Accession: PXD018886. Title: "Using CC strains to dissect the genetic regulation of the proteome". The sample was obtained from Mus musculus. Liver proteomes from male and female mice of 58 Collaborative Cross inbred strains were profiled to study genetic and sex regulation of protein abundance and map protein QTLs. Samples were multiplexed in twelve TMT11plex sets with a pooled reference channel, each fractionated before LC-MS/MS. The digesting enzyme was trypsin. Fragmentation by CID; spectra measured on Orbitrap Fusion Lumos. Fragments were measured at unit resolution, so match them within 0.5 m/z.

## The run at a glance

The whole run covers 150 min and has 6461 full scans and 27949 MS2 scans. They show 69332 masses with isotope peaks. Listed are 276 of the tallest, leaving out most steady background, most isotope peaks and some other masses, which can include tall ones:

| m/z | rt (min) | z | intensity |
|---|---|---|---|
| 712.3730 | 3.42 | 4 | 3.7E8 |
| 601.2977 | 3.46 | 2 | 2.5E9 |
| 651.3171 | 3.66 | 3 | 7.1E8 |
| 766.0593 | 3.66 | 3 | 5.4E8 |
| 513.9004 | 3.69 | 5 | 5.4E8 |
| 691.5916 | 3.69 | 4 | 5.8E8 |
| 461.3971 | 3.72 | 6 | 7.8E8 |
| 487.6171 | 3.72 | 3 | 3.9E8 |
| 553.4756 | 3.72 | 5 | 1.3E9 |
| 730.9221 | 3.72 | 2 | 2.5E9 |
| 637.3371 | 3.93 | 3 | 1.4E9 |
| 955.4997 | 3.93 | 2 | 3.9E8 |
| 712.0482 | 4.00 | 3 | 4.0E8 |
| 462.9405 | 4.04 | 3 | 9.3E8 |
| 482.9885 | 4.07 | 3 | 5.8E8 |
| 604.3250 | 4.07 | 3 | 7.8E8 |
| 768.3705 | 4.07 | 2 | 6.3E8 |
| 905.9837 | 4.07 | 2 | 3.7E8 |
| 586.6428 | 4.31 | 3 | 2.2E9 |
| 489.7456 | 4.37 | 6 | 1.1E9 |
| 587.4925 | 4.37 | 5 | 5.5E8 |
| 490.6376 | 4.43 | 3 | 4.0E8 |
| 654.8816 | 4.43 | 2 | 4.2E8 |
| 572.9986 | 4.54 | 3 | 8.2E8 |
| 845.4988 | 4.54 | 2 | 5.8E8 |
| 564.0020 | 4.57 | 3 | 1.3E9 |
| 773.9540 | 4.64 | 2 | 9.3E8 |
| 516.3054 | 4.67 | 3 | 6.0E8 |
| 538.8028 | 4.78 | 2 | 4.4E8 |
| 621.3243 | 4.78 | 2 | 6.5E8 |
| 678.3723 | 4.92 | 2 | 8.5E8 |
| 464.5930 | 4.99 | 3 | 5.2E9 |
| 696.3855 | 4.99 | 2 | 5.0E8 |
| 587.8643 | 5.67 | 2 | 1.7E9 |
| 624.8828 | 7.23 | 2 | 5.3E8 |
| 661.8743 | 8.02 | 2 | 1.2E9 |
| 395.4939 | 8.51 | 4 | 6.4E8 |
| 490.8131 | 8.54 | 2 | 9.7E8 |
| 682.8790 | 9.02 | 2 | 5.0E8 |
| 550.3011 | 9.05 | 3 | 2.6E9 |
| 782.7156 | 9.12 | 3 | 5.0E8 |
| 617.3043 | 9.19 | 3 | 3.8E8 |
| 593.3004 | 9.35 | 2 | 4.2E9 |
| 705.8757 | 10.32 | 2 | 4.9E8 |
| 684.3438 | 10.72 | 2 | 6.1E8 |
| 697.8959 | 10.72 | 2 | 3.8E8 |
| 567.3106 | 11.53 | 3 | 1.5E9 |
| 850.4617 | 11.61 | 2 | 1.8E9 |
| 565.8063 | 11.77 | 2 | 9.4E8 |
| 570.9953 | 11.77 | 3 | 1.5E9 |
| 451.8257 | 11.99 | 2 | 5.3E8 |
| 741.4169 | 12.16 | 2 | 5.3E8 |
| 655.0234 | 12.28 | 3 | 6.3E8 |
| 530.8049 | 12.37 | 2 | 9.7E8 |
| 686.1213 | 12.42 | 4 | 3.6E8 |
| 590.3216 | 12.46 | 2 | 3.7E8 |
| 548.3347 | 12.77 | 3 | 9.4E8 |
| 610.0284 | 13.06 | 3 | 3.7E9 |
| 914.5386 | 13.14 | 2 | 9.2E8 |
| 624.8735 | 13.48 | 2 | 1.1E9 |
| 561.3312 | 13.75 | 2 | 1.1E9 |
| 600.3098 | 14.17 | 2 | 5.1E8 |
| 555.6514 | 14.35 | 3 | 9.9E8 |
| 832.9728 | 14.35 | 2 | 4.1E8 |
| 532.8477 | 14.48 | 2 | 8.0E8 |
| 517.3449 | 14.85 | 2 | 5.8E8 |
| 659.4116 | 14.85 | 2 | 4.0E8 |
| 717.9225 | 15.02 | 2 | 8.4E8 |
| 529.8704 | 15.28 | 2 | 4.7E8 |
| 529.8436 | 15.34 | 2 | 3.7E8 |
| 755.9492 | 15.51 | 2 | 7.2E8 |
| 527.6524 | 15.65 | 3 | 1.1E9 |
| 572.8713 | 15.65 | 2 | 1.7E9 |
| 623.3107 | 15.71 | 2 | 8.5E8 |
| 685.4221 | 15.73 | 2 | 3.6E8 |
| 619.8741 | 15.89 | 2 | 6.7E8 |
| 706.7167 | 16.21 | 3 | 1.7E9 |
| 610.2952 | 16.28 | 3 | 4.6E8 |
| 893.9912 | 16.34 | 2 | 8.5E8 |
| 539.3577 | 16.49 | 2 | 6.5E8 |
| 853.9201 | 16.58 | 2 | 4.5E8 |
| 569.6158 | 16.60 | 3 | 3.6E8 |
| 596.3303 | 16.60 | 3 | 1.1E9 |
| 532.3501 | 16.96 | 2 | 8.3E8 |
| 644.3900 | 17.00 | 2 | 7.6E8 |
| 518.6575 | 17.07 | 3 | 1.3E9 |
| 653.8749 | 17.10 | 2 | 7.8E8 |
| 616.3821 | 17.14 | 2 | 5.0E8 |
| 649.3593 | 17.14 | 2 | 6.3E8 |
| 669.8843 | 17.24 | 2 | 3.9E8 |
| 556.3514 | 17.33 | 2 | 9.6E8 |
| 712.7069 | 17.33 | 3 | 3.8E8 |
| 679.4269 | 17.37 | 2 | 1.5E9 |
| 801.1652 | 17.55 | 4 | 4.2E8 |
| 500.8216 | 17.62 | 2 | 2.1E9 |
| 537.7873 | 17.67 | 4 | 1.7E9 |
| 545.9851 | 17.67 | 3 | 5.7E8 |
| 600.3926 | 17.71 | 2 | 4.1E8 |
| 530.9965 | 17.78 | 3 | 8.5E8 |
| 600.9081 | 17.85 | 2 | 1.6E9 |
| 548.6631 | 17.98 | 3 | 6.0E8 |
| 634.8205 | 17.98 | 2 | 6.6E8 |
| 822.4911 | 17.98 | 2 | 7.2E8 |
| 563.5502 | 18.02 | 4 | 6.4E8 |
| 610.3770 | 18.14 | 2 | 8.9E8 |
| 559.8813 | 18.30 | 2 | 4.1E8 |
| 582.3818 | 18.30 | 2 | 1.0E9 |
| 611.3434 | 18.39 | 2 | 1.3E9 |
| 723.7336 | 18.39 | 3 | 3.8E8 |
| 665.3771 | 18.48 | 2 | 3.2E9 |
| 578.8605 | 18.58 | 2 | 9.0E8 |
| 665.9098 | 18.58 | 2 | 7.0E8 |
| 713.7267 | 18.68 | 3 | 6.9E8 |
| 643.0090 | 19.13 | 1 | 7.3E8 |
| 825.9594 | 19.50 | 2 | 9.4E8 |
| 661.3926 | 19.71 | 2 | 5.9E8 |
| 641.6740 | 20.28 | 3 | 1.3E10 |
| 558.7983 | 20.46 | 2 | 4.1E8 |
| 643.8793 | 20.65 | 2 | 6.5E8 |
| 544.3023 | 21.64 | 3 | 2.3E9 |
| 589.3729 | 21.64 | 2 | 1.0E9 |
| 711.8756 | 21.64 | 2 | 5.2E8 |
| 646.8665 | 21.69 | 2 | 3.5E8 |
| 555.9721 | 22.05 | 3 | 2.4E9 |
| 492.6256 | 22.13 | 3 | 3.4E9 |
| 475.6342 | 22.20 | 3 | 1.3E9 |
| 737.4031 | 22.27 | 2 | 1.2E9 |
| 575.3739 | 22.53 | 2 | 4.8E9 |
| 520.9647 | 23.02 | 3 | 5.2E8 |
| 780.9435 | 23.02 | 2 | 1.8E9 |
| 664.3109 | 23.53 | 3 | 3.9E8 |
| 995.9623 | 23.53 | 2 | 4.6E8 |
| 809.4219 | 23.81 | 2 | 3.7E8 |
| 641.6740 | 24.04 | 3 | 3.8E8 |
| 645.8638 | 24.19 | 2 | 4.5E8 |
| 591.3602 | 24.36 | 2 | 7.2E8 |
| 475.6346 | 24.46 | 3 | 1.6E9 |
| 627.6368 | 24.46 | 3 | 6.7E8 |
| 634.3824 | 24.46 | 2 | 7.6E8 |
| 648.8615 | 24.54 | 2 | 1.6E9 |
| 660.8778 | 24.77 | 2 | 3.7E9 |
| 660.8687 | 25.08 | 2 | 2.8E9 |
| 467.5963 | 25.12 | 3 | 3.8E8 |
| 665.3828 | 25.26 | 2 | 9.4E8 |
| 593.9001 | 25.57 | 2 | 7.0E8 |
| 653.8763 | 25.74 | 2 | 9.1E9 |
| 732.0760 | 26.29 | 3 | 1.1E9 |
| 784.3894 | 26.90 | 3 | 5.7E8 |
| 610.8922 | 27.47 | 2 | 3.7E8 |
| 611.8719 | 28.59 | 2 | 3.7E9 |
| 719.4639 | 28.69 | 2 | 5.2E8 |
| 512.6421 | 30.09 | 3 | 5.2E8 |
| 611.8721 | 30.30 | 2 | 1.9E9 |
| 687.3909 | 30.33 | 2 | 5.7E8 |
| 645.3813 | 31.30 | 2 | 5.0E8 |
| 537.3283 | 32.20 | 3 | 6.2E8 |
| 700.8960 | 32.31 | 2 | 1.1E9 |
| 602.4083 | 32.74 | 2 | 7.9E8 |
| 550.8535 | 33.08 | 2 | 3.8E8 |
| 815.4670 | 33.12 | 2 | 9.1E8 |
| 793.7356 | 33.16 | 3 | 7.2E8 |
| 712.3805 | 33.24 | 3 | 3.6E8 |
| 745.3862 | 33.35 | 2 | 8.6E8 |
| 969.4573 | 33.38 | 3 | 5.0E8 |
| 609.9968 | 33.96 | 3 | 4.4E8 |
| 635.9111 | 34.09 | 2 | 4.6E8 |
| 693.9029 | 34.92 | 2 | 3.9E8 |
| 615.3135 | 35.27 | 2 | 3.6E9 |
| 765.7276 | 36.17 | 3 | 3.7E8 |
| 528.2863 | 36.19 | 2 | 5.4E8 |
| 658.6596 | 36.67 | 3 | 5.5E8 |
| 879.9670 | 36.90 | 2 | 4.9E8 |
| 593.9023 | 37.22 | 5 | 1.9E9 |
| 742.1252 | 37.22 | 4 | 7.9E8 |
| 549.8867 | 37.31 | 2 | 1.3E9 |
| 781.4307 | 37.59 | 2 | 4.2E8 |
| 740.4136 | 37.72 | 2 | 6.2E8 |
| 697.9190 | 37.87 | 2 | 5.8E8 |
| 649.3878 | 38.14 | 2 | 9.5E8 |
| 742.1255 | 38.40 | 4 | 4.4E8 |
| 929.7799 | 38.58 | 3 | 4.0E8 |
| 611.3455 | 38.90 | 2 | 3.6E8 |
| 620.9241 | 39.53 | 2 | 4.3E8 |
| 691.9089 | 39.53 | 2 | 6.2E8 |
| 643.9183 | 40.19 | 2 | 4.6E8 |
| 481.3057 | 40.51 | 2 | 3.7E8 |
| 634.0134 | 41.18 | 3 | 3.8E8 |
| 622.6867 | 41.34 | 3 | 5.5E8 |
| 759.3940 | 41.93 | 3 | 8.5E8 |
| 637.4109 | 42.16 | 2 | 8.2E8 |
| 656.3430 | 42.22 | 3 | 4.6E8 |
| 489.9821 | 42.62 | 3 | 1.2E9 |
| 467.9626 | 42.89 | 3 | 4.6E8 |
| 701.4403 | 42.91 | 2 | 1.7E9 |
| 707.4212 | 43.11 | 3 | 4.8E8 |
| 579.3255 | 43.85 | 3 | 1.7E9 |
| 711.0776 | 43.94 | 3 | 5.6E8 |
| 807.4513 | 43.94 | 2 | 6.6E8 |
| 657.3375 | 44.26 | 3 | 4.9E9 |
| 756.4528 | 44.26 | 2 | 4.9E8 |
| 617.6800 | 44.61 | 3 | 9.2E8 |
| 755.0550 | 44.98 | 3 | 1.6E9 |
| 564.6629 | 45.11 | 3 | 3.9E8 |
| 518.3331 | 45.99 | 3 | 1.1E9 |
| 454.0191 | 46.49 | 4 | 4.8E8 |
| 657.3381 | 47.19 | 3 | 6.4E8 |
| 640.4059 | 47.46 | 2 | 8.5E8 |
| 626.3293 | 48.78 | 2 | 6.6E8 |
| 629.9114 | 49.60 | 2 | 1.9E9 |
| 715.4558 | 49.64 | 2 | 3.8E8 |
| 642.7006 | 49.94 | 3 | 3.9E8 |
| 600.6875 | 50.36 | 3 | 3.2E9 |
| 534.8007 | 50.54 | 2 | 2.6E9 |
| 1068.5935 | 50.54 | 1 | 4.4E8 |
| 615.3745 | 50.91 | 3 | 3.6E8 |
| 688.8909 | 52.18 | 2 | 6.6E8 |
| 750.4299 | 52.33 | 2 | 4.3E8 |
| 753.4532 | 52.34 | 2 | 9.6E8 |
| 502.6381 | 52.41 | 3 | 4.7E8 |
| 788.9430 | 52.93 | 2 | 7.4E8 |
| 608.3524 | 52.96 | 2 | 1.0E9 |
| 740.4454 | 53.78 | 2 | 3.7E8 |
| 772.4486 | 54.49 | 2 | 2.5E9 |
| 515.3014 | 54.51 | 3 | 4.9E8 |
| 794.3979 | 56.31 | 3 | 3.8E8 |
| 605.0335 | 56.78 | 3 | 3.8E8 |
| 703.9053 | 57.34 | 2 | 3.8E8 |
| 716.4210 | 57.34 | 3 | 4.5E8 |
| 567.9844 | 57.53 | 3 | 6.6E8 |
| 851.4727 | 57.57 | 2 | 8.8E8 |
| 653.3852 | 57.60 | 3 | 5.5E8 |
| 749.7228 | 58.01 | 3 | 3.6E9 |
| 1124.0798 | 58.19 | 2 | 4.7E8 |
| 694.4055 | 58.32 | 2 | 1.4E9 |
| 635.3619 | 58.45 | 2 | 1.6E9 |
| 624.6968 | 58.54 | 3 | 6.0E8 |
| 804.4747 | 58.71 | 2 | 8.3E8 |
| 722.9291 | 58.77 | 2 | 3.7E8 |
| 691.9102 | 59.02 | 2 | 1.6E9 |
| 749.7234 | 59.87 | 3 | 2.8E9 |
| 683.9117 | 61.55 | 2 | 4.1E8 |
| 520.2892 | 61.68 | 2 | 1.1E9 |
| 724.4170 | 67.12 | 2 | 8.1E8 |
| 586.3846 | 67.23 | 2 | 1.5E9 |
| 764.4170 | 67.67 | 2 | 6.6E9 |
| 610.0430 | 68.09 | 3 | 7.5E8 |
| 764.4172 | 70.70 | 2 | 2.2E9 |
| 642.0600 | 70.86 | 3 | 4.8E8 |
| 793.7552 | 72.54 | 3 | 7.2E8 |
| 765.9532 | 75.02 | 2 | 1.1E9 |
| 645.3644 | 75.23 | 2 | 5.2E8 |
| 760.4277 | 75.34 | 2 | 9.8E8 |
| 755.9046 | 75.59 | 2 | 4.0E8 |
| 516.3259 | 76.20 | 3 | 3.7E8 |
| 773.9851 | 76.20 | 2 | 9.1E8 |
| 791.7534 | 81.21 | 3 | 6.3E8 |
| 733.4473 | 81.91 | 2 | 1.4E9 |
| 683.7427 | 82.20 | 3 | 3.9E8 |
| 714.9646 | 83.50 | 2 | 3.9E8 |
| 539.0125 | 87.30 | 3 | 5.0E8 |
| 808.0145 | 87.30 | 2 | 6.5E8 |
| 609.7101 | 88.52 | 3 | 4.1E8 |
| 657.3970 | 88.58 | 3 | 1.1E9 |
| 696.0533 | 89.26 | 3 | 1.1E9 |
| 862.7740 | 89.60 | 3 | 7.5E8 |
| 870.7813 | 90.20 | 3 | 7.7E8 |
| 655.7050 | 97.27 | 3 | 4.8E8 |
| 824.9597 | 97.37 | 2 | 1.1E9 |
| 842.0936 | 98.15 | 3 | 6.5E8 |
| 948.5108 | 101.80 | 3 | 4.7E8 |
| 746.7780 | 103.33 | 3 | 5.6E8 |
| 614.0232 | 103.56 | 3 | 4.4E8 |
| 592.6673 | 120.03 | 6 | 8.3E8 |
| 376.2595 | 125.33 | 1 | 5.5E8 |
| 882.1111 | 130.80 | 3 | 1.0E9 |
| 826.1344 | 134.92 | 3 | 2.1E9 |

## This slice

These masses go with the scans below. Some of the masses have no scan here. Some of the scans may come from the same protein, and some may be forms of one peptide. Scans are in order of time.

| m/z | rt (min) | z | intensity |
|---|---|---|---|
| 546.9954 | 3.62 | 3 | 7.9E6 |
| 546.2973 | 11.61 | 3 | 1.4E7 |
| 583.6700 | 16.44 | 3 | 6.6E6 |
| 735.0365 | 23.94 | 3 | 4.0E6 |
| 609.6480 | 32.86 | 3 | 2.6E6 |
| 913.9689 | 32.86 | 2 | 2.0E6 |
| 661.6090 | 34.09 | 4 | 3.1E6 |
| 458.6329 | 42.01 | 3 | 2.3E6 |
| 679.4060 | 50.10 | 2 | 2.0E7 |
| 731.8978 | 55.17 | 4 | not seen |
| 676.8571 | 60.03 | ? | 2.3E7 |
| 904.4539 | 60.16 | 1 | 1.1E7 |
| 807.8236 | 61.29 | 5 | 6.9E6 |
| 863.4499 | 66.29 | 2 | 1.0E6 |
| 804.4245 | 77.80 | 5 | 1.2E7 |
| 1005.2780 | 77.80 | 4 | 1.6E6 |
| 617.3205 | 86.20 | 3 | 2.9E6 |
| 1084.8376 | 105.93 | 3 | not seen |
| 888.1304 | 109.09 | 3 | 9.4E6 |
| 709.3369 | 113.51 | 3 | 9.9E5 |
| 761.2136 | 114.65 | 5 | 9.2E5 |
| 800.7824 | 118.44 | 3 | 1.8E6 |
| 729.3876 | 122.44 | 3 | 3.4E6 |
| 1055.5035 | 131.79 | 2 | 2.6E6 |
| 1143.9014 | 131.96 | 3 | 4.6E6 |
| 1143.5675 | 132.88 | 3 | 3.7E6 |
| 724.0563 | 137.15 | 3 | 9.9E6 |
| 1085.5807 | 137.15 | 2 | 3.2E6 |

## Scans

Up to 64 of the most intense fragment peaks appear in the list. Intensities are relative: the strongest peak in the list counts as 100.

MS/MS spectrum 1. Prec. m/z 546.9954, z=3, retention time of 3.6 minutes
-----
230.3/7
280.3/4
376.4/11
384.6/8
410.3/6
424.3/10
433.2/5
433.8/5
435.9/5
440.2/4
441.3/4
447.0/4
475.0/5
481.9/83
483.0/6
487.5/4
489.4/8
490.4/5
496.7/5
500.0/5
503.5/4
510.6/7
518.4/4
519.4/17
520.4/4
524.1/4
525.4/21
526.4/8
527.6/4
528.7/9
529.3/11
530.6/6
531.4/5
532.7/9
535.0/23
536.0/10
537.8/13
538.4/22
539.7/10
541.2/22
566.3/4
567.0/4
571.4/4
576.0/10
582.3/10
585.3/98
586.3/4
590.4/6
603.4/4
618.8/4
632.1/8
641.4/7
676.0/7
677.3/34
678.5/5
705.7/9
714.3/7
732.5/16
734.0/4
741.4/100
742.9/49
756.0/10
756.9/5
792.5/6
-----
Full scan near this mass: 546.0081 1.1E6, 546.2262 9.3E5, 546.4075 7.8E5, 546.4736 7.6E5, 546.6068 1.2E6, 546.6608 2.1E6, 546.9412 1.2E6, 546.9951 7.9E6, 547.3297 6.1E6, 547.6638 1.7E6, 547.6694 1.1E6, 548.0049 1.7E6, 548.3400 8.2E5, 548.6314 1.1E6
What it could be:
1) [TMT6plex]-K[TMT6plex]MEDSTLK[TMT6plex] [0.99]
Identified fragments: 376.4 [y1], 489.4 [y2], 590.4 [y3], 677.3 [y4], 792.5 [y5], 424.3 [b3^2], 481.9 [b4^2], 525.4 [b5^2], 576.0 [b6^2], 541.2 [p-H2O^3], 678.5 [y4 isotope]

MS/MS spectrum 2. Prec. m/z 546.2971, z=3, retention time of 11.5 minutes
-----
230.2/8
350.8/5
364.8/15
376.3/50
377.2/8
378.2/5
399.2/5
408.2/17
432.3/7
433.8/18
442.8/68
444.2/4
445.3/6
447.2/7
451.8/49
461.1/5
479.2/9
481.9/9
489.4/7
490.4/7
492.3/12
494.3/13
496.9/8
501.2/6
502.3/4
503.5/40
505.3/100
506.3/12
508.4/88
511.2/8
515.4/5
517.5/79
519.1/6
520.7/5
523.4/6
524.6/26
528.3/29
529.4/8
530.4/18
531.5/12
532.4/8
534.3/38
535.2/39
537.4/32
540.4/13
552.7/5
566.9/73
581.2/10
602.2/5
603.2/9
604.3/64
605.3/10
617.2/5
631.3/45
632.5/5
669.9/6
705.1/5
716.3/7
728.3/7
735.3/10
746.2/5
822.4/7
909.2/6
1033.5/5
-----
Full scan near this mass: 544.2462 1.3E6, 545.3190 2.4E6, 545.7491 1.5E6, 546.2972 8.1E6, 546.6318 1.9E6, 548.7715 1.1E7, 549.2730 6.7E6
What it could be:
1) [TMT6plex]-DHVFSSMVEK[TMT6plex] [0.99]
Identified fragments: 376.3 [y1], 505.3 [y2], 604.3 [y3], 735.3 [y4], 822.4 [y5], 581.2 [b3], 728.3 [b4], 364.8 [b4^2], 408.2 [b5^2], 451.8 [b6^2], 1033.5 [b7], 517.5 [b7^2], 566.9 [b8^2], 631.3 [b9^2], 442.8 [b6-H2O^2], 508.4 [b7-H2O^2], 540.4 [p-H2O^3], 377.2 [y1 isotope], 506.3 [y2 isotope], 605.3 [y3 isotope]

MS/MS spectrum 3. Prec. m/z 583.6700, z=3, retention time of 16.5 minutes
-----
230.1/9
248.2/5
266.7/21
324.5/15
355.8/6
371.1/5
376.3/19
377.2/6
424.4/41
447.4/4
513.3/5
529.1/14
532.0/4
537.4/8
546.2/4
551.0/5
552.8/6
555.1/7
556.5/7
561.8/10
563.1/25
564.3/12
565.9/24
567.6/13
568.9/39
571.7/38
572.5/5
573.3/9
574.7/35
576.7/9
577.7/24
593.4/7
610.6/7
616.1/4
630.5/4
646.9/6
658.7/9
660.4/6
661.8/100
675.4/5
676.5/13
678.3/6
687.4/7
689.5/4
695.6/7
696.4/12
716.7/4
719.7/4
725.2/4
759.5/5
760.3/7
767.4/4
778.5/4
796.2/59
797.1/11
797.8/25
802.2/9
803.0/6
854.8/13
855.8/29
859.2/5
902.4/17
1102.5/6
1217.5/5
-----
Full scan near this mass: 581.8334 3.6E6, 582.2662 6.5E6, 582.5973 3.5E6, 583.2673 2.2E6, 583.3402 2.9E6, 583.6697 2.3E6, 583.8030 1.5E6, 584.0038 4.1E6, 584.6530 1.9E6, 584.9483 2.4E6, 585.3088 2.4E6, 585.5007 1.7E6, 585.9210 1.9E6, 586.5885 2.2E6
What it could be:
1) [TMT6plex]-SLVFPEAEN[Deamidated]RK[TMT6plex] [0.99]
Identified fragments: 376.3 [y1], 266.7 [y2^2], 324.5 [y3^2], 424.4 [y5^2], 537.4 [y7^2], 660.4 [y9^2], 676.5 [b4], 902.4 [b6], 1102.5 [b8], 1217.5 [b9], 687.4 [b10^2], 529.1 [b3 or y7-NH3^2], 577.7 [p-H2O^3], 377.2 [y1 isotope]

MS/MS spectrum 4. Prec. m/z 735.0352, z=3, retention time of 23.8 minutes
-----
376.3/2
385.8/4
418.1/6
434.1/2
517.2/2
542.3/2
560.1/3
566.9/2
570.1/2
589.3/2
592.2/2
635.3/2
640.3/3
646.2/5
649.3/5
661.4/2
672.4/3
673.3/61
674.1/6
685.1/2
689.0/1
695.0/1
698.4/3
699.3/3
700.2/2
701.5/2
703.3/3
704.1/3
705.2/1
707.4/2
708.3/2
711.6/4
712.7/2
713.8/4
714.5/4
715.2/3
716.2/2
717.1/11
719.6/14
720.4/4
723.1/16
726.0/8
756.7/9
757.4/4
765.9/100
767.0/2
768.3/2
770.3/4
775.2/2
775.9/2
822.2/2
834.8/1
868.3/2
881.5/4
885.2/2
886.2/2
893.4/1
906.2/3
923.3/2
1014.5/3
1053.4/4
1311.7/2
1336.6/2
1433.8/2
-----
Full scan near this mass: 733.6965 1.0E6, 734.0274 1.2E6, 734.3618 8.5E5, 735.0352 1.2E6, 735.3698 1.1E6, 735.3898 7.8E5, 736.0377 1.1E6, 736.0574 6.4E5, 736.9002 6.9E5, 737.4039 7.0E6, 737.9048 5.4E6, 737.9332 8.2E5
What it could be:
1) [TMT6plex]-GATTLPPPSVM[Oxidation]MEEVNER [0.95]
Identified fragments: 418.1 [y3], 646.2 [y5], 775.2 [y6], 906.2 [y7], 1053.4 [y8], 1336.6 [y11], 717.1 [y12^2], 765.9 [y13^2], 560.1 [b4], 673.3 [b5], 770.3 [b6], 649.3 [b11^2], 756.7 [y13-H2O^2], 566.9 [b10-H2O^2], 640.3 [b11-H2O^2]

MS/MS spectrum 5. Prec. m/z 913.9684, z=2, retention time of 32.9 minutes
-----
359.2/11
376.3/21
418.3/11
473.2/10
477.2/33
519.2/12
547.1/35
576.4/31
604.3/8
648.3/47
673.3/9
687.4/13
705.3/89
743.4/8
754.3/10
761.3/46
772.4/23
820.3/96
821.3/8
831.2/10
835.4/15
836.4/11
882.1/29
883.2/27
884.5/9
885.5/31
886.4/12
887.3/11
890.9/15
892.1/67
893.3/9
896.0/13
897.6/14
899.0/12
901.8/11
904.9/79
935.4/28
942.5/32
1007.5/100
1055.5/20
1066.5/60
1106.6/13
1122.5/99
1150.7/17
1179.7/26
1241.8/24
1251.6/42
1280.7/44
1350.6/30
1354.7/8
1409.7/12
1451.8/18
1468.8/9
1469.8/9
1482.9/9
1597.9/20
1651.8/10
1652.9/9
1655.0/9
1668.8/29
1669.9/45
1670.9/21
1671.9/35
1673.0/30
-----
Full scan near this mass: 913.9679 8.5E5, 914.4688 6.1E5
What it could be:
1) [TMT6plex]-GMETIMDDEVTK[TMT6plex] [0.99]
Identified fragments: 376.3 [y1], 477.2 [y2], 576.4 [y3], 705.3 [y4], 820.3 [y5], 935.4 [y6], 1066.5 [y7], 1179.7 [y8], 1280.7 [y9], 1409.7 [y10], 418.3 [b2], 547.1 [b3], 648.3 [b4], 761.3 [b5], 1007.5 [b7], 1122.5 [b8], 1251.6 [b9], 1350.6 [b10], 1451.8 [b11], 359.2 [y1-NH3], 687.4 [y4-H2O], 743.4 [b5-H2O], 519.2 [a3], 904.9 [p-H2O^2], 821.3 [y5 isotope]

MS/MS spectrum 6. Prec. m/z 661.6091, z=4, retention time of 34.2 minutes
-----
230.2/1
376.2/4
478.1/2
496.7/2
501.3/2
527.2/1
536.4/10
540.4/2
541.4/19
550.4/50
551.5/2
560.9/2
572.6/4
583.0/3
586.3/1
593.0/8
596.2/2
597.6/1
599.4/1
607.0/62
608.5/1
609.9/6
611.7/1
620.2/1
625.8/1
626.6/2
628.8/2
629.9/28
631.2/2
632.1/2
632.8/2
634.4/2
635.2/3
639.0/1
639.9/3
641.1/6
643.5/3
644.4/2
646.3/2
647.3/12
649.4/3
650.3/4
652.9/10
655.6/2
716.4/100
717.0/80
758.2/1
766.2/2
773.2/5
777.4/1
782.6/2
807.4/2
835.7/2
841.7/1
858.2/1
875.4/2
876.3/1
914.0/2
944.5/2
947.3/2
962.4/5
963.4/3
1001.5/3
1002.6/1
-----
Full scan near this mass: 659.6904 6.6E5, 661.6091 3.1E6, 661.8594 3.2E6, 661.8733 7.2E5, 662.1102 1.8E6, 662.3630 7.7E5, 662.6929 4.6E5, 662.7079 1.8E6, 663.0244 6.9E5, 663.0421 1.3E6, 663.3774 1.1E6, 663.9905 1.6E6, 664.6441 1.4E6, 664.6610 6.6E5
What it could be:
1) [TMT6plex]-C[Carbamidomethyl]QEEVSHIPAVYPGAFRPK[TMT6plex] [0.99]
Identified fragments: 376.2 [y1], 1001.5 [y7], 583.0 [y8^2], 716.4 [y11^2], 773.2 [y12^2], 647.3 [b3], 875.4 [b5], 962.4 [b6], 550.4 [b7^2], 607.0 [b8^2], 541.4 [b7-H2O^2], 876.3 [b5 isotope], 963.4 [b6 isotope], 1002.6 [y7 isotope]

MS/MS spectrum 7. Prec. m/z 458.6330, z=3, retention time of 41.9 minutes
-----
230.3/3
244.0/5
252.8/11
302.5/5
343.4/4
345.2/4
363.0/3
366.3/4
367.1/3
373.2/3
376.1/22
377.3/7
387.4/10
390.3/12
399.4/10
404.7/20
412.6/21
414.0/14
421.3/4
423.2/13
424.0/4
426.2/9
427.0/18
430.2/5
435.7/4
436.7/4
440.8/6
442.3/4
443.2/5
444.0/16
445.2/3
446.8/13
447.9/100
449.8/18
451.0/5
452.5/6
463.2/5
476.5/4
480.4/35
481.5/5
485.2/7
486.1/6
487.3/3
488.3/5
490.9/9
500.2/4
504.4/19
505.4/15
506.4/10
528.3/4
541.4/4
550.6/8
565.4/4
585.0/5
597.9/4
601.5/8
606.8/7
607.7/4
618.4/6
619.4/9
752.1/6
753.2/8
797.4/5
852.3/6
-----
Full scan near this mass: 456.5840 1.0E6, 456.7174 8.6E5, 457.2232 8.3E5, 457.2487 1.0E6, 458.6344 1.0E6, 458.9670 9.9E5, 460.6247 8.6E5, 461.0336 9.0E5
What it could be:
1) [TMT6plex]-LHPPVLLISR [0.95]
Identified fragments: 488.3 [y4], 601.5 [y5], 399.4 [y7^2], 447.9 [y8^2], 343.4 [b1], 480.4 [b2], 387.4 [b5^2], 444.0 [b6^2], 390.3 [y7-H2O^2], 481.5 [b2 isotope]

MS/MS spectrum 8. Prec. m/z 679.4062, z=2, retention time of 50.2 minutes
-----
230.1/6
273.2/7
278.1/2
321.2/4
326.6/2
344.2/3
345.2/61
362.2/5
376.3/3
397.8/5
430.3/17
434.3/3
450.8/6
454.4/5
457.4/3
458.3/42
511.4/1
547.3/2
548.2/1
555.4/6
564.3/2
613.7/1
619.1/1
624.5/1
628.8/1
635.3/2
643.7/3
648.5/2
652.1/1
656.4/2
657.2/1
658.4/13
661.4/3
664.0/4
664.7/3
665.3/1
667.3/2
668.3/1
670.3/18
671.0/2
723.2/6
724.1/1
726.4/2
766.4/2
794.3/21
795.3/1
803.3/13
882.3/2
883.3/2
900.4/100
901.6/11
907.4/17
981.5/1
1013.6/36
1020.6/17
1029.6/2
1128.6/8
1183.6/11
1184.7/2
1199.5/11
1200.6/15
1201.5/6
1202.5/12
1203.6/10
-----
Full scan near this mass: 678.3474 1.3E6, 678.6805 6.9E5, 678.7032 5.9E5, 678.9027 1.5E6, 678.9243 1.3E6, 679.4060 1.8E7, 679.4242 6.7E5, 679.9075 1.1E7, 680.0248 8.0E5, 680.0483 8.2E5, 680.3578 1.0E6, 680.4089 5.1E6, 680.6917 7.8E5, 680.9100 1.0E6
What it could be:
1) [TMT6plex]-DLPPAALLYR [0.99]
Identified fragments: 564.3 [y4], 803.3 [y7], 900.4 [y8], 450.8 [y8^2], 1013.6 [y9], 345.2 [b1], 458.3 [b2], 555.4 [b3], 723.2 [b5], 794.3 [b6], 907.4 [b7], 1020.6 [b8], 1183.6 [b9], 321.2 [y2-NH3], 434.3 [y3-NH3], 430.3 [a2], 670.3 [p-H2O^2], 724.1 [b5 isotope], 795.3 [b6 isotope], 901.6 [y8 isotope], 1184.7 [b9 isotope]

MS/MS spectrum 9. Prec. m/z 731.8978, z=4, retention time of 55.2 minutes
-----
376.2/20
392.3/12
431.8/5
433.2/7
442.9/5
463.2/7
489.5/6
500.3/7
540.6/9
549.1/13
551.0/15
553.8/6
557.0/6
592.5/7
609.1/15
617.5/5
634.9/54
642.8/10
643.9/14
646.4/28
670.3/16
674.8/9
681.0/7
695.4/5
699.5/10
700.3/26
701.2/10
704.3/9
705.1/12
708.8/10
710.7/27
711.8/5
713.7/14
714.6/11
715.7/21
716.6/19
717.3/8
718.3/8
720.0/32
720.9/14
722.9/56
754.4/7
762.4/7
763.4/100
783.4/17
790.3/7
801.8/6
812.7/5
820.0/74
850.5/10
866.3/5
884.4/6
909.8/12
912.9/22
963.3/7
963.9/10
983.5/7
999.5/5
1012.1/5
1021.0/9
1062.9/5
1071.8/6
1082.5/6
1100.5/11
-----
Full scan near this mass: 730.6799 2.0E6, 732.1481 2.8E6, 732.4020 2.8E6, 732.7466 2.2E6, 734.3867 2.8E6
What it could be:
1) [TMT6plex]-GGNVLITDTWISM[Oxidation]GQEDEK[TMT6plex]K[TMT6plex] [0.99]
Identified fragments: 376.2 [y1], 431.8 [y3^2], 553.8 [y5^2], 646.4 [y7^2], 720.0 [y8^2], 763.4 [y9^2], 820.0 [y10^2], 912.9 [y11^2], 963.9 [y12^2], 642.8 [y12^3], 1021.0 [y13^2], 670.3 [b5], 783.4 [b6], 884.4 [b7], 999.5 [b8], 1100.5 [b9], 643.9 [b10^2], 700.3 [b11^2], 909.8 [b15^2], 1082.5 [b9-H2O], 634.9 [b10-H2O^2]

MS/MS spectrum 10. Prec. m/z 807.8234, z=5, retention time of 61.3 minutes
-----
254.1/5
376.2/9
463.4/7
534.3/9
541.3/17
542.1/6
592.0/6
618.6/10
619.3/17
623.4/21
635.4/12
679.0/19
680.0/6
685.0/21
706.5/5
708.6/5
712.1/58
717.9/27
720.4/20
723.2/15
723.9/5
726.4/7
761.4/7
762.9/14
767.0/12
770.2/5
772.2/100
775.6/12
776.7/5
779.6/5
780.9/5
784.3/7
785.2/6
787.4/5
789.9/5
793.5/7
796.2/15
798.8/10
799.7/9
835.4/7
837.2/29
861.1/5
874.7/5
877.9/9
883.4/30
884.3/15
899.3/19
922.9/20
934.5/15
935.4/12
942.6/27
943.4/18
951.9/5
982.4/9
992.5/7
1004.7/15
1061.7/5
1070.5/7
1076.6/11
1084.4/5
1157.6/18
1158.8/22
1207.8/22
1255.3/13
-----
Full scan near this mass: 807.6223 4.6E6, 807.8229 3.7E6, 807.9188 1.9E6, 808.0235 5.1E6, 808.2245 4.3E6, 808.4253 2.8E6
What it could be:
1) [TMT6plex]-RPHDYQPLPGM[Oxidation]SENPSVYVPGVVSTVVPDSAHK[TMT6plex] isolated at M+1 [0.75]
2) [TMT6plex]-RPHDYQ[Deamidated]PLPGM[Oxidation]SENPSVYVPGVVSTVVPDSAHK[TMT6plex] [0.10]
Identified fragments, assuming the first: 376.2 [y1], 883.4 [y6], 982.4 [y7], 541.3 [y8^2], 592.0 [y9^2], 635.4 [y10^2], 762.9 [y13^2], 861.1 [y15^2], 942.6 [y16^2], 1084.4 [y19^2], 723.2 [y19^3], 934.5 [b14^2], 717.9 [b17^3], 1157.6 [b18^2], 772.2 [b18^3], 712.1 [b17-H2O^3 or b17-NH3^3], 884.3 [y6 isotope]

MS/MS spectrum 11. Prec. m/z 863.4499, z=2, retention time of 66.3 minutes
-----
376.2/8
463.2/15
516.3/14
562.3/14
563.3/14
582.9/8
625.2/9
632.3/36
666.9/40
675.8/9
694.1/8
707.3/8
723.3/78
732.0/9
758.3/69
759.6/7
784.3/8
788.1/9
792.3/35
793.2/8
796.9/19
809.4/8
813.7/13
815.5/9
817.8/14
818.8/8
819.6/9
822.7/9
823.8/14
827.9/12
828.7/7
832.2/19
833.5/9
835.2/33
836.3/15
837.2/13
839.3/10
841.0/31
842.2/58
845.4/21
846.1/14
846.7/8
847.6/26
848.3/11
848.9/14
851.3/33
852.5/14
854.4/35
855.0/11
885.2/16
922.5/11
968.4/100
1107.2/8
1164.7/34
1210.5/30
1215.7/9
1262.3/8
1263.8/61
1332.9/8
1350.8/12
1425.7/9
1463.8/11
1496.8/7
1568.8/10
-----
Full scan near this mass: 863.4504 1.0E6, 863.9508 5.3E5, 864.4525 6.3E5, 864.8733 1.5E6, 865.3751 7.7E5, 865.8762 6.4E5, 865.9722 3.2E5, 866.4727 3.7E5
What it could be:
1) [TMT6plex]-SFVQNYPVVSIED [0.98]
Identified fragments: 376.2 [y3], 463.2 [y4], 562.3 [y5], 758.3 [y7], 968.4 [b6], 1164.7 [b8], 1263.8 [b9], 1350.8 [b10], 1463.8 [b11], 1332.9 [b10-H2O], 854.4 [p-H2O^2]

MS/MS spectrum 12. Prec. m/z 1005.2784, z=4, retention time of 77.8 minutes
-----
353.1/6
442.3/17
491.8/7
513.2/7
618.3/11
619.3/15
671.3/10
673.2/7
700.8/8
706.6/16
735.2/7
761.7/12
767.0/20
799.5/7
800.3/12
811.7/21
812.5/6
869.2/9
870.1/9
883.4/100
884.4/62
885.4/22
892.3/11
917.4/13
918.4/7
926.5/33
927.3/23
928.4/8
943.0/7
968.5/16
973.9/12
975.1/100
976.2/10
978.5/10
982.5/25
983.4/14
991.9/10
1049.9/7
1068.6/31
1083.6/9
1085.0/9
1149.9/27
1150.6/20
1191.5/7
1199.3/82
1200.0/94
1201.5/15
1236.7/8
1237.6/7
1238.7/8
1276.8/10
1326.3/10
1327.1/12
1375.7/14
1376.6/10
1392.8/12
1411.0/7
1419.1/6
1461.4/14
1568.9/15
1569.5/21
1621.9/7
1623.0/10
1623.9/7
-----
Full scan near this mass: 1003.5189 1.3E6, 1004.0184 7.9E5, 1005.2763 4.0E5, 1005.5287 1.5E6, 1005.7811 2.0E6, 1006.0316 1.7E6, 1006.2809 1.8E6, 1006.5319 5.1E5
What it could be:
1) [TMT6plex]-RPHDYQPLPGMSENPSVYVPGVVSTVVPDSAHK[TMT6plex] [0.99]
Identified fragments: 513.2 [y2], 671.3 [y4], 883.4 [y6], 442.3 [y6^2], 982.5 [y7], 491.8 [y7^2], 1621.9 [y14], 811.7 [y14^2], 991.9 [y17^2], 1236.7 [b8], 619.3 [b8^2], 761.7 [b11^2], 926.5 [b14^2], 975.1 [b15^2], 1149.9 [b18^2], 767.0 [b18^3], 1199.3 [b19^2], 1419.1 [b24^2], 1238.7 [b20-H2O^2], 917.4 [b23^3 or b14-H2O^2], 884.4 [y6 isotope], 983.4 [y7 isotope], 1237.6 [b8 isotope]

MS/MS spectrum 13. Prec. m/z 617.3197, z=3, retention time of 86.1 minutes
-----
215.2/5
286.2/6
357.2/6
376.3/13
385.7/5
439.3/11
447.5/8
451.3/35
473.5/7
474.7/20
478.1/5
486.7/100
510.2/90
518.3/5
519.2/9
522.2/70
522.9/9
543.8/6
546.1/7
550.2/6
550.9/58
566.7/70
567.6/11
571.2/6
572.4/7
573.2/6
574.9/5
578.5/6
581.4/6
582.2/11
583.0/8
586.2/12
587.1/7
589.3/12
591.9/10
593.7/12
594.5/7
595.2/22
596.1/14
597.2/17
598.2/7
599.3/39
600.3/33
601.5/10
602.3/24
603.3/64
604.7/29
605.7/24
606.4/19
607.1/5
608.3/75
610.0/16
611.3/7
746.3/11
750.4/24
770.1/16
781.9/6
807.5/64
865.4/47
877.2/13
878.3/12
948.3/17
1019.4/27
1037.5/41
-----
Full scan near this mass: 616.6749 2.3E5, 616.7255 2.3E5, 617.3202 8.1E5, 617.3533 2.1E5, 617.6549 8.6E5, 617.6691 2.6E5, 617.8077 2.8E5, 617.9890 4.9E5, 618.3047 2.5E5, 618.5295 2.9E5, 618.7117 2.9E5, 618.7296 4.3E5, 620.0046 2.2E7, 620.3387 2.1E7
What it could be:
1) [TMT6plex]-ADDAPAMAAGFPFALR [0.90]
Identified fragments: 603.3 [y5], 750.4 [y6], 807.5 [y7], 602.3 [b4], 451.3 [b7^2], 486.7 [b8^2], 522.2 [b9^2], 550.9 [b10^2], 746.3 [b13^2], 781.9 [b14^2], 586.2 [y5-NH3], 611.3 [p-H2O^3]

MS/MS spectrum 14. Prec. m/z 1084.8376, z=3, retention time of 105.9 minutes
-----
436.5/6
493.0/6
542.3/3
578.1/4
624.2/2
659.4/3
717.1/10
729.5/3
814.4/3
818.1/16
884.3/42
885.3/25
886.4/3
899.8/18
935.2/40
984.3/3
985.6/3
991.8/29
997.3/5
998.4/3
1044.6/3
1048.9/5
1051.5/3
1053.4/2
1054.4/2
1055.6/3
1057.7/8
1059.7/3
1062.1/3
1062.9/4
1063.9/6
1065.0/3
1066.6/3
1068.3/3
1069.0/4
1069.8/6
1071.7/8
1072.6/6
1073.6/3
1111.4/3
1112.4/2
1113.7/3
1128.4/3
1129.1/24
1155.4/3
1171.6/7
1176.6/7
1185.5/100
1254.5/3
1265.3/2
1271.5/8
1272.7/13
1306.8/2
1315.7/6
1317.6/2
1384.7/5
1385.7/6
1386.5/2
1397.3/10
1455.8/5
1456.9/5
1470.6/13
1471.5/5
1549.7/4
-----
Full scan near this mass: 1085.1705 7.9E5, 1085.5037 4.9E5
What it could be:
1) [TMT6plex]-ENGFHGLVAYDSDYALC[Carbamidomethyl]NIPYYFSAH [0.99]
Identified fragments: 624.2 [y5], 884.3 [y7], 997.3 [y8], 1111.4 [y9], 1271.5 [y10], 1384.7 [y11], 1455.8 [y12], 814.4 [b5], 984.3 [b7], 1317.6 [b10], 717.1 [b11^2], 818.1 [b13^2], 899.8 [b14^2], 935.2 [b15^2], 991.8 [b16^2], 1185.5 [b19^2], 1470.6 [b23^2], 1254.5 [y10-NH3], 885.3 [y7 isotope], 998.4 [y8 isotope], 1112.4 [y9 isotope], 1456.9 [y12 isotope]

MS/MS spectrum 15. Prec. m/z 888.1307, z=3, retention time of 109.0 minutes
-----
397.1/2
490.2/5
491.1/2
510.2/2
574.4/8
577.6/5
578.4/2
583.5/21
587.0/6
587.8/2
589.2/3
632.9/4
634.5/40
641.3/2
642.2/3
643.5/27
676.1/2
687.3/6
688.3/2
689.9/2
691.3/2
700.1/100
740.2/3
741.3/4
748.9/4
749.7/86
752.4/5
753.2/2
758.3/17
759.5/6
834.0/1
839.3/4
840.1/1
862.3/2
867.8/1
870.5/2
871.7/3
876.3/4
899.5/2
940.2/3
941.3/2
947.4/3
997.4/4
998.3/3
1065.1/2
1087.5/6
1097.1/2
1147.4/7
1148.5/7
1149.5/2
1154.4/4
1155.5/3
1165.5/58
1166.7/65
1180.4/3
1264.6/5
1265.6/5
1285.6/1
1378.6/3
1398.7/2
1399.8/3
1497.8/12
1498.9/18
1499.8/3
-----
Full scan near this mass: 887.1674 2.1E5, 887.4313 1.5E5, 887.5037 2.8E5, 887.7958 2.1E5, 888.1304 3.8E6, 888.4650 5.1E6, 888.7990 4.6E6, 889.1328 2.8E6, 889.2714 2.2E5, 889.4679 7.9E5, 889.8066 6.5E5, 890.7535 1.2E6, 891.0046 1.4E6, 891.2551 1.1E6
What it could be:
1) [TMT6plex]-C[Carbamidomethyl]IALAPDDSLLVPAGTSYVWER [0.99]
Identified fragments: 490.2 [y3], 589.2 [y4], 752.4 [y5], 839.3 [y6], 997.4 [y8], 1165.5 [y10], 583.5 [y10^2], 1264.6 [y11], 632.9 [y11^2], 574.4 [b3], 687.3 [b4], 758.3 [b5], 643.5 [b10^2], 1398.7 [b11], 700.1 [b11^2], 1497.8 [b12], 749.7 [b12^2], 491.1 [y3 isotope], 688.3 [b4 isotope], 753.2 [y5 isotope], 759.5 [b5 isotope], 998.3 [y8 isotope]

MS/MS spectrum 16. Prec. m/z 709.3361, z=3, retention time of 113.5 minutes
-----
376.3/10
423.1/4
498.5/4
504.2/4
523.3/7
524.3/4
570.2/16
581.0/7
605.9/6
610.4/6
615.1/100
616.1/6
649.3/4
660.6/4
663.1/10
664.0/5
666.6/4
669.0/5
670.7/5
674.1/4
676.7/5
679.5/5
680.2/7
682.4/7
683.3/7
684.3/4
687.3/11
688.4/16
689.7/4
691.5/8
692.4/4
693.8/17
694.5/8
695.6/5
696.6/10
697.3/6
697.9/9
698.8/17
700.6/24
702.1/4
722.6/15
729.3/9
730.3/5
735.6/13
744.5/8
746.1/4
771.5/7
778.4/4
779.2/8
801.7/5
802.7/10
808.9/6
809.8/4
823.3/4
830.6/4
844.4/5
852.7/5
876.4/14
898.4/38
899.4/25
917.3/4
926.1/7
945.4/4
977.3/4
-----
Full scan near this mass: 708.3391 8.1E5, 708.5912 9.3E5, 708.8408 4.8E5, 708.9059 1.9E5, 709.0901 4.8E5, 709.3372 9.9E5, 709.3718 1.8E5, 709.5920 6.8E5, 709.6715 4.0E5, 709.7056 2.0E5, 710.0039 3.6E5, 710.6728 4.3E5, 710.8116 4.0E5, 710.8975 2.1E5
What it could be:
1) [TMT6plex]-VFDSGYPWDM[Oxidation]IFM[Oxidation]TR [0.99]
Identified fragments: 423.1 [y3], 570.2 [y4], 683.3 [y5], 945.4 [y7], 615.1 [y9^2], 696.6 [y10^2], 898.4 [b6], 722.6 [b10^2], 779.2 [b11^2], 687.3 [y10-H2O^2]

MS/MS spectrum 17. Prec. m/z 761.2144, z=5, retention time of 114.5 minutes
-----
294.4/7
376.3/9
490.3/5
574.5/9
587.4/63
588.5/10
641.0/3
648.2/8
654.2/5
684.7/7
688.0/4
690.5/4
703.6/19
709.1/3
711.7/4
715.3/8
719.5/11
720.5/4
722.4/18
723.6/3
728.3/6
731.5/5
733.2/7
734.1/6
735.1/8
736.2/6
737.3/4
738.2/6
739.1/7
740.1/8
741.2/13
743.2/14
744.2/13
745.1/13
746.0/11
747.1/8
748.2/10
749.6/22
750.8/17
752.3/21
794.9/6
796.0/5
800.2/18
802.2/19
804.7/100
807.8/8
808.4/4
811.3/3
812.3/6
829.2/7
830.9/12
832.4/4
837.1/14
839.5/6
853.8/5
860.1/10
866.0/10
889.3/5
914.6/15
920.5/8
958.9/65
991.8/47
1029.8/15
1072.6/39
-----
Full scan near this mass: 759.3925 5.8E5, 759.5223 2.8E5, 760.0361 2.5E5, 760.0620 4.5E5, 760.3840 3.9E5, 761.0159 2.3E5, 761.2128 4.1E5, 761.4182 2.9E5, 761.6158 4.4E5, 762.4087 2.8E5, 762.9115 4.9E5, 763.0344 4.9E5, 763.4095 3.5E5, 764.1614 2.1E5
What it could be: none found

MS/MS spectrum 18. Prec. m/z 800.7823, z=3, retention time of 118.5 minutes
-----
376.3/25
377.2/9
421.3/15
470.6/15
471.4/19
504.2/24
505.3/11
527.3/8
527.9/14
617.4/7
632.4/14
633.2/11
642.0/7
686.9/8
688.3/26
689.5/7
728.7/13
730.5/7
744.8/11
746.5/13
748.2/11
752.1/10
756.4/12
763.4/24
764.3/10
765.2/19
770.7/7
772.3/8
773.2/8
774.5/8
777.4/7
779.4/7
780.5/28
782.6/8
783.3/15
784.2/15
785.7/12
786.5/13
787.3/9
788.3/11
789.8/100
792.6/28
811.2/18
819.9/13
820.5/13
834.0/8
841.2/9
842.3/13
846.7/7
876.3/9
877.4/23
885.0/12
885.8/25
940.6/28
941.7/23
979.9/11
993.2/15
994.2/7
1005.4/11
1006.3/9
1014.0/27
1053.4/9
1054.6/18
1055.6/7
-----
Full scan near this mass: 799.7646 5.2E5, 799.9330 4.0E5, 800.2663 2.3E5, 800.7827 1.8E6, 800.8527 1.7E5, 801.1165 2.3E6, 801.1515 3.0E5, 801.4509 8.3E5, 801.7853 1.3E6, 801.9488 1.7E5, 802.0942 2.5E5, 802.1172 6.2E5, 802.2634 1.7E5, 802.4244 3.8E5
What it could be:
1) [TMT6plex]-GELAQLVIDLNNQMQQK[TMT6plex] [0.99]
Identified fragments: 376.3 [y1], 632.4 [y3], 763.4 [y4], 1005.4 [y6], 780.5 [y11^2], 993.2 [y15^2], 940.6 [b7], 527.3 [b8^2], 885.0 [b14^2], 377.2 [y1 isotope], 764.3 [y4 isotope]

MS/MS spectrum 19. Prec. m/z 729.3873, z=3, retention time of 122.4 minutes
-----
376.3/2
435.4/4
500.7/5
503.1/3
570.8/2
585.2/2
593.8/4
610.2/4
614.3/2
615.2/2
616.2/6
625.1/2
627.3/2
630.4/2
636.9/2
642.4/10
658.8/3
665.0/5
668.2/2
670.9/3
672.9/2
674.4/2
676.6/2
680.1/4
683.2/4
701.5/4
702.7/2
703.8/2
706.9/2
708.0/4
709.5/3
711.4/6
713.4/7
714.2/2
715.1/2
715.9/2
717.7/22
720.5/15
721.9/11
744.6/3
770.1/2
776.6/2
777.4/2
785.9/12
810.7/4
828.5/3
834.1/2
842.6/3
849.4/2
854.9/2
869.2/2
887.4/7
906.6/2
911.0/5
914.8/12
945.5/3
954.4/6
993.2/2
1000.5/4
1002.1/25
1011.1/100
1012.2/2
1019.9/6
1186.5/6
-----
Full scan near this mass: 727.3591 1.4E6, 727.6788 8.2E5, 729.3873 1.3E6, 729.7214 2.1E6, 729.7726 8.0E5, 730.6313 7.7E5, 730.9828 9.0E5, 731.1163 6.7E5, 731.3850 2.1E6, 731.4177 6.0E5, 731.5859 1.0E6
What it could be:
1) [TMT6plex]-GLTLSWIGDGNNILHSIM[Oxidation] [0.99]
Identified fragments: 503.1 [y4], 616.2 [y5], 1186.5 [y11], 593.8 [y11^2], 614.3 [b4], 701.5 [b5], 887.4 [b6], 1000.5 [b7], 785.9 [b13^2], 842.6 [b14^2], 911.0 [b15^2], 954.4 [b16^2], 1011.1 [b17^2], 720.5 [b12-H2O^2], 1002.1 [b17-H2O^2]

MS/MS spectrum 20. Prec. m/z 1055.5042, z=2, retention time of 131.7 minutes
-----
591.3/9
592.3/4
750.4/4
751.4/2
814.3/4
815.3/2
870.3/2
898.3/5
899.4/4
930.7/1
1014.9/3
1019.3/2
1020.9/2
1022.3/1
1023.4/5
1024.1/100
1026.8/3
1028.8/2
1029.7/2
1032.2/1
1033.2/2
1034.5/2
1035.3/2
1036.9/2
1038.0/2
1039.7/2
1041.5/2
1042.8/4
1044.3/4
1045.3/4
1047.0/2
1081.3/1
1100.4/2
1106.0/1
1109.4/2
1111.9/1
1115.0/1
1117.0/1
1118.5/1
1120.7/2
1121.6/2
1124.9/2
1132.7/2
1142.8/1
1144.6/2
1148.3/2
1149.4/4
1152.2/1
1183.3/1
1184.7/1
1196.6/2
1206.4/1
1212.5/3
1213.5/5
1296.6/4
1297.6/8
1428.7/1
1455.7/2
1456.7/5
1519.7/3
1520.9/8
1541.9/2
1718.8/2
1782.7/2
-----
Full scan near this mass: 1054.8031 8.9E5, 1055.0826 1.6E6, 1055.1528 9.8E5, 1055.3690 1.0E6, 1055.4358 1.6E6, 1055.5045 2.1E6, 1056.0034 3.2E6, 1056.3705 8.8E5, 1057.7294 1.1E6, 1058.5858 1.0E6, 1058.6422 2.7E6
What it could be:
1) [TMT6plex]-VFDSGYPWDM[Oxidation]IFMTR [0.50]
2) [TMT6plex]-VFDSGYPWDMIFM[Oxidation]TR [0.40]
Same sequence; the site is what is uncertain.
Identified fragments, assuming the first: 814.3 [y6], 1212.5 [y9], 1519.7 [y12], 591.3 [b3], 898.3 [b6], 1296.6 [b9], 592.3 [b3 isotope], 815.3 [y6 isotope]

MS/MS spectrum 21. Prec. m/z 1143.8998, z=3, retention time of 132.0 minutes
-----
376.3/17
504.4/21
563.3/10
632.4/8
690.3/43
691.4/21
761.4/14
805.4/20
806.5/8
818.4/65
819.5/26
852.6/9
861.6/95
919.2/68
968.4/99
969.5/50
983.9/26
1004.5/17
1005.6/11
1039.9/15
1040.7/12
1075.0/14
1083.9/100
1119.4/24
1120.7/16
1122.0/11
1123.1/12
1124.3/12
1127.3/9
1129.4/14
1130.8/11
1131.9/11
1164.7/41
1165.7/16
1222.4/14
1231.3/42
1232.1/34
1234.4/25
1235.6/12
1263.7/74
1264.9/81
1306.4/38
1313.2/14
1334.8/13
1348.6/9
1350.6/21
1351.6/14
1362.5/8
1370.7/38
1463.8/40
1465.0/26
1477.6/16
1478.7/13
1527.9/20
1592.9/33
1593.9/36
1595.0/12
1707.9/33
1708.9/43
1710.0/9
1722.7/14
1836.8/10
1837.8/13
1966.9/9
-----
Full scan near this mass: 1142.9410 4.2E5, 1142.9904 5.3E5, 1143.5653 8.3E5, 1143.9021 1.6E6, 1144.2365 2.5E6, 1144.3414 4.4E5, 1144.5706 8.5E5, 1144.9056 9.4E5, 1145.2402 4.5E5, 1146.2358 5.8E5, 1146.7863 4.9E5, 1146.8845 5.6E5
What it could be:
1) [TMT6plex]-SFVQNYPVVSIEDPFDQ[Deamidated]DDWGAWQK[TMT6plex] [0.50]
2) [TMT6plex]-SFVQNYPVVSIEDPFDQDDWGAWQK[TMT6plex] isolated at M+1 [0.25]
3) [TMT6plex]-SFVQN[Deamidated]YPVVSIEDPFDQDDWGAWQK[TMT6plex] [0.10]
Identified fragments, assuming the first: 376.3 [y1], 504.4 [y2], 690.3 [y3], 761.4 [y4], 818.4 [y5], 1004.5 [y6], 1119.4 [y7], 1234.4 [y8], 1722.7 [y12], 861.6 [y12^2], 1837.8 [y13], 919.2 [y13^2], 1966.9 [y14], 983.9 [y14^2], 1040.7 [y15^2], 1083.9 [y16^2], 1231.3 [y19^2], 1313.2 [y20^2], 563.3 [b3], 805.4 [b5], 968.4 [b6], 1164.7 [b8], 1263.7 [b9], 632.4 [b9^2], 1350.6 [b10], 1592.9 [b12], 1707.9 [b13], 1306.4 [b20^2], 1527.9 [b24^2], 1075.0 [y16-H2O^2], 1362.5 [b22-NH3^2], 1463.8 [b11 or b23^2], 806.5 [b5 isotope], 819.5 [y5 isotope], 969.5 [b6 isotope], 1005.6 [y6 isotope], 1165.7 [b8 isotope], 1235.6 [y8 isotope], 1351.6 [b10 isotope], 1593.9 [b12 isotope], 1708.9 [b13 isotope]

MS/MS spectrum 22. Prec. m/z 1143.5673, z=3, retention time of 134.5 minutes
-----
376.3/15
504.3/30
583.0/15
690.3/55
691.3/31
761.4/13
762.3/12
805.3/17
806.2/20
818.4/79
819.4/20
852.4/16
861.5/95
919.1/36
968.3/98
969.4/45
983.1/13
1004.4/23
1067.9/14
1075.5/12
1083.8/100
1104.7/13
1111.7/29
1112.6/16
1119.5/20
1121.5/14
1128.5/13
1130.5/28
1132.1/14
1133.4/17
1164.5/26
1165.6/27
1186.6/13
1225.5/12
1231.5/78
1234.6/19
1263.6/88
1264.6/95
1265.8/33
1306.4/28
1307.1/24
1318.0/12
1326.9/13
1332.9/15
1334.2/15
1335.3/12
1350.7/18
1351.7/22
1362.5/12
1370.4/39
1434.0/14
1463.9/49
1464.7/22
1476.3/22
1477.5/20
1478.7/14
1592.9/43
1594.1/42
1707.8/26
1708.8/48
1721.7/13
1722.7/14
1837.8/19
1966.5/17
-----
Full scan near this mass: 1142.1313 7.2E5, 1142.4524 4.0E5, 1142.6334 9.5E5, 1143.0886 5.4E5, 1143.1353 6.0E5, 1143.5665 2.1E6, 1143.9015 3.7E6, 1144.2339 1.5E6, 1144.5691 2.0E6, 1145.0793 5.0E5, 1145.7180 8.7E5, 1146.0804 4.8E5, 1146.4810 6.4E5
Compared with scan 11, the neutral mass is about 1702.79 Da heavier. Shared peaks include that scan's b6, b8, b9, b10 and b11.
What it could be:
1) [TMT6plex]-SFVQNYPVVSIEDPFDQDDWGAWQK[TMT6plex] [0.99]
Identified fragments: 376.3 [y1], 504.3 [y2], 690.3 [y3], 761.4 [y4], 818.4 [y5], 1004.4 [y6], 1119.5 [y7], 1234.6 [y8], 1362.5 [y9], 1721.7 [y12], 861.5 [y12^2], 919.1 [y13^2], 1083.8 [y16^2], 1133.4 [y17^2], 1231.5 [y19^2], 1434.0 [y22^2], 805.3 [b5], 968.3 [b6], 1164.5 [b8], 583.0 [b8^2], 1263.6 [b9], 1350.7 [b10], 1463.9 [b11], 1592.9 [b12], 1707.8 [b13], 1306.4 [b20^2], 1370.4 [b22^2], 852.4 [y12-H2O^2], 819.4 [y5 isotope], 969.4 [b6 isotope], 1464.7 [b11 isotope], 1722.7 [y12 isotope]

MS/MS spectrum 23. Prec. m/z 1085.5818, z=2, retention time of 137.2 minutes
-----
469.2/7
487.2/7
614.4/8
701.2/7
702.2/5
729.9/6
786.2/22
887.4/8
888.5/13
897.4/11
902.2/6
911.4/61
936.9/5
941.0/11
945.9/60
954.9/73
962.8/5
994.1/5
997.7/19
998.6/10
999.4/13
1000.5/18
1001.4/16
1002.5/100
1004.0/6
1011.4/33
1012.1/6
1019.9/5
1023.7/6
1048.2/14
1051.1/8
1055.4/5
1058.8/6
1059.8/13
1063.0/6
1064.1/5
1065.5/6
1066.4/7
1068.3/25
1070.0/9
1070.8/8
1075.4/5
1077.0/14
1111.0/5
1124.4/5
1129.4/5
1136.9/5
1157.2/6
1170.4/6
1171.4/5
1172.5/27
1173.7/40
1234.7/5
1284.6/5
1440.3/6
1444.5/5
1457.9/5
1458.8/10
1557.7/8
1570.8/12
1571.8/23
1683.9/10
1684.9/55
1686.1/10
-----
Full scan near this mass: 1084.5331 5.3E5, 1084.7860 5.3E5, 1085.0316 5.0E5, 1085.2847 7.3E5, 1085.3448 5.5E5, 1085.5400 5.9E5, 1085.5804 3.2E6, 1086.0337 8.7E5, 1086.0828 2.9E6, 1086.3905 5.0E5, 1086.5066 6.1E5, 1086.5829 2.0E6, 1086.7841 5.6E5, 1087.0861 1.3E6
Against scan 19, the neutral mass is about 15.99 Da lighter. The peaks in common include that scan's b4, b5, b6, b7, b15^2, b16^2 and b17^2. Shifted by that mass: that scan's y4 to 487.2, y11 to 1170.4.
What it could be:
1) [TMT6plex]-GLTLSWIGDGNNILHSIM [0.99]
Identified fragments: 487.2 [y4], 1170.4 [y11], 614.4 [b4], 701.2 [b5], 887.4 [b6], 1000.5 [b7], 1172.5 [b9], 1457.9 [b12], 1570.8 [b13], 1683.9 [b14], 911.4 [b15^2], 954.9 [b16^2], 1011.4 [b17^2], 469.2 [y4-H2O], 1171.4 [y11 isotope]

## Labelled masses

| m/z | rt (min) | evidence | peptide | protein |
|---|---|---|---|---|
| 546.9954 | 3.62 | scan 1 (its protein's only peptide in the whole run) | [TMT6plex]-K[TMT6plex]MEDSTLK[TMT6plex] | Sult1d1 (rests on one peptide) |
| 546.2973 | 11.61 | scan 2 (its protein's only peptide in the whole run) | [TMT6plex]-DHVFSSMVEK[TMT6plex] | Ascc3 (rests on one peptide) |
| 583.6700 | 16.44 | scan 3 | [TMT6plex]-SLVFPEAEN[Deamidated]RK[TMT6plex] | Otc |
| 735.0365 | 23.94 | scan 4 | [TMT6plex]-GATTLPPPSVM[Oxidation]MEEVNER | Fmo1 |
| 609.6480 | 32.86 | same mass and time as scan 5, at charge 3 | [TMT6plex]-GMETIMDDEVTK[TMT6plex] | Gpat4 |
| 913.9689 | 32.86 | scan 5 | [TMT6plex]-GMETIMDDEVTK[TMT6plex] | Gpat4 |
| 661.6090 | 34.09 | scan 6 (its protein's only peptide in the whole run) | [TMT6plex]-C[Carbamidomethyl]QEEVSHIPAVYPGAFRPK[TMT6plex] | Cd74 (rests on one peptide) |
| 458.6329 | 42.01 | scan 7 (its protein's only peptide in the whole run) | [TMT6plex]-LHPPVLLISR | Cyp4f13 (rests on one peptide) |
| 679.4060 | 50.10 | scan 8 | [TMT6plex]-DLPPAALLYR | FAM120A |
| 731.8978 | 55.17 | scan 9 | [TMT6plex]-GGNVLITDTWISM[Oxidation]GQEDEK[TMT6plex]K[TMT6plex] | Otc |
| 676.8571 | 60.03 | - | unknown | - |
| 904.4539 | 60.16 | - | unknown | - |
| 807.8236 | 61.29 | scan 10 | [TMT6plex]-RPHDYQPLPGM[Oxidation]SENPSVYVPGVVSTVVPDSAHK[TMT6plex] isolated at M+1 (modification uncertain) | U2af2 |
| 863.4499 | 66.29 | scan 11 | [TMT6plex]-SFVQNYPVVSIED | Eno1 |
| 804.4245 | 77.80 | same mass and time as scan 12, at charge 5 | [TMT6plex]-RPHDYQPLPGMSENPSVYVPGVVSTVVPDSAHK[TMT6plex] | U2af2 |
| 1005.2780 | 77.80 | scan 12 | [TMT6plex]-RPHDYQPLPGMSENPSVYVPGVVSTVVPDSAHK[TMT6plex] | U2af2 |
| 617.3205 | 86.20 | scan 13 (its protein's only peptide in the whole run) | [TMT6plex]-ADDAPAMAAGFPFALR | Cebpb (rests on one peptide) |
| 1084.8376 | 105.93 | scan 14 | [TMT6plex]-ENGFHGLVAYDSDYALC[Carbamidomethyl]NIPYYFSAH | FAM120A |
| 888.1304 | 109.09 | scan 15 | [TMT6plex]-C[Carbamidomethyl]IALAPDDSLLVPAGTSYVWER | Haao |
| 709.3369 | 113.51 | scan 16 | [TMT6plex]-VFDSGYPWDM[Oxidation]IFM[Oxidation]TR | Fmo1 |
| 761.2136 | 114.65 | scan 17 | unknown | - |
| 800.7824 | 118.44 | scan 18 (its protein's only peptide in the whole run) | [TMT6plex]-GELAQLVIDLNNQMQQK[TMT6plex] | Atg16l1 (rests on one peptide) |
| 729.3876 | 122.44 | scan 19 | [TMT6plex]-GLTLSWIGDGNNILHSIM[Oxidation] | Otc |
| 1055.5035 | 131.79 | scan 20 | [TMT6plex]-VFDSGYPWDM[Oxidation]IFMTR (site uncertain) | Fmo1 |
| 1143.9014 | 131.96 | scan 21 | [TMT6plex]-SFVQNYPVVSIEDPFDQ[Deamidated]DDWGAWQK[TMT6plex] (modification uncertain) | Eno1 |
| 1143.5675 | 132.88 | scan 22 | [TMT6plex]-SFVQNYPVVSIEDPFDQDDWGAWQK[TMT6plex] | Eno1 |
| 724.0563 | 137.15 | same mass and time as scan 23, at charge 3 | [TMT6plex]-GLTLSWIGDGNNILHSIM | Otc |
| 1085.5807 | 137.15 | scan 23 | [TMT6plex]-GLTLSWIGDGNNILHSIM | Otc |

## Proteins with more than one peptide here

- Scans 3, 9, 19 and 23: 3 peptides of Ornithine transcarbamylase, mitochondrial (Otc, P11725). These scans cover residues 188-205, 256-275 and 321-331 of its 354 residues.
- Scans 4, 16 and 20: 2 peptides of Flavin-containing monooxygenase 1 (Fmo1, P50285). These scans cover residues 224-238 and 395-412 of its 532 residues.
- Scans 8 and 14: 2 peptides of Constitutive coactivator of PPAR-gamma-like protein 1 (FAM120A, Q6A0A9). These scans cover residues 176-201 and 592-601 of its 1112 residues.
- Scans 11, 21 and 22: 2 peptides of Alpha-enolase (Eno1, P17182). These scans cover residues 282-306 of its 434 residues.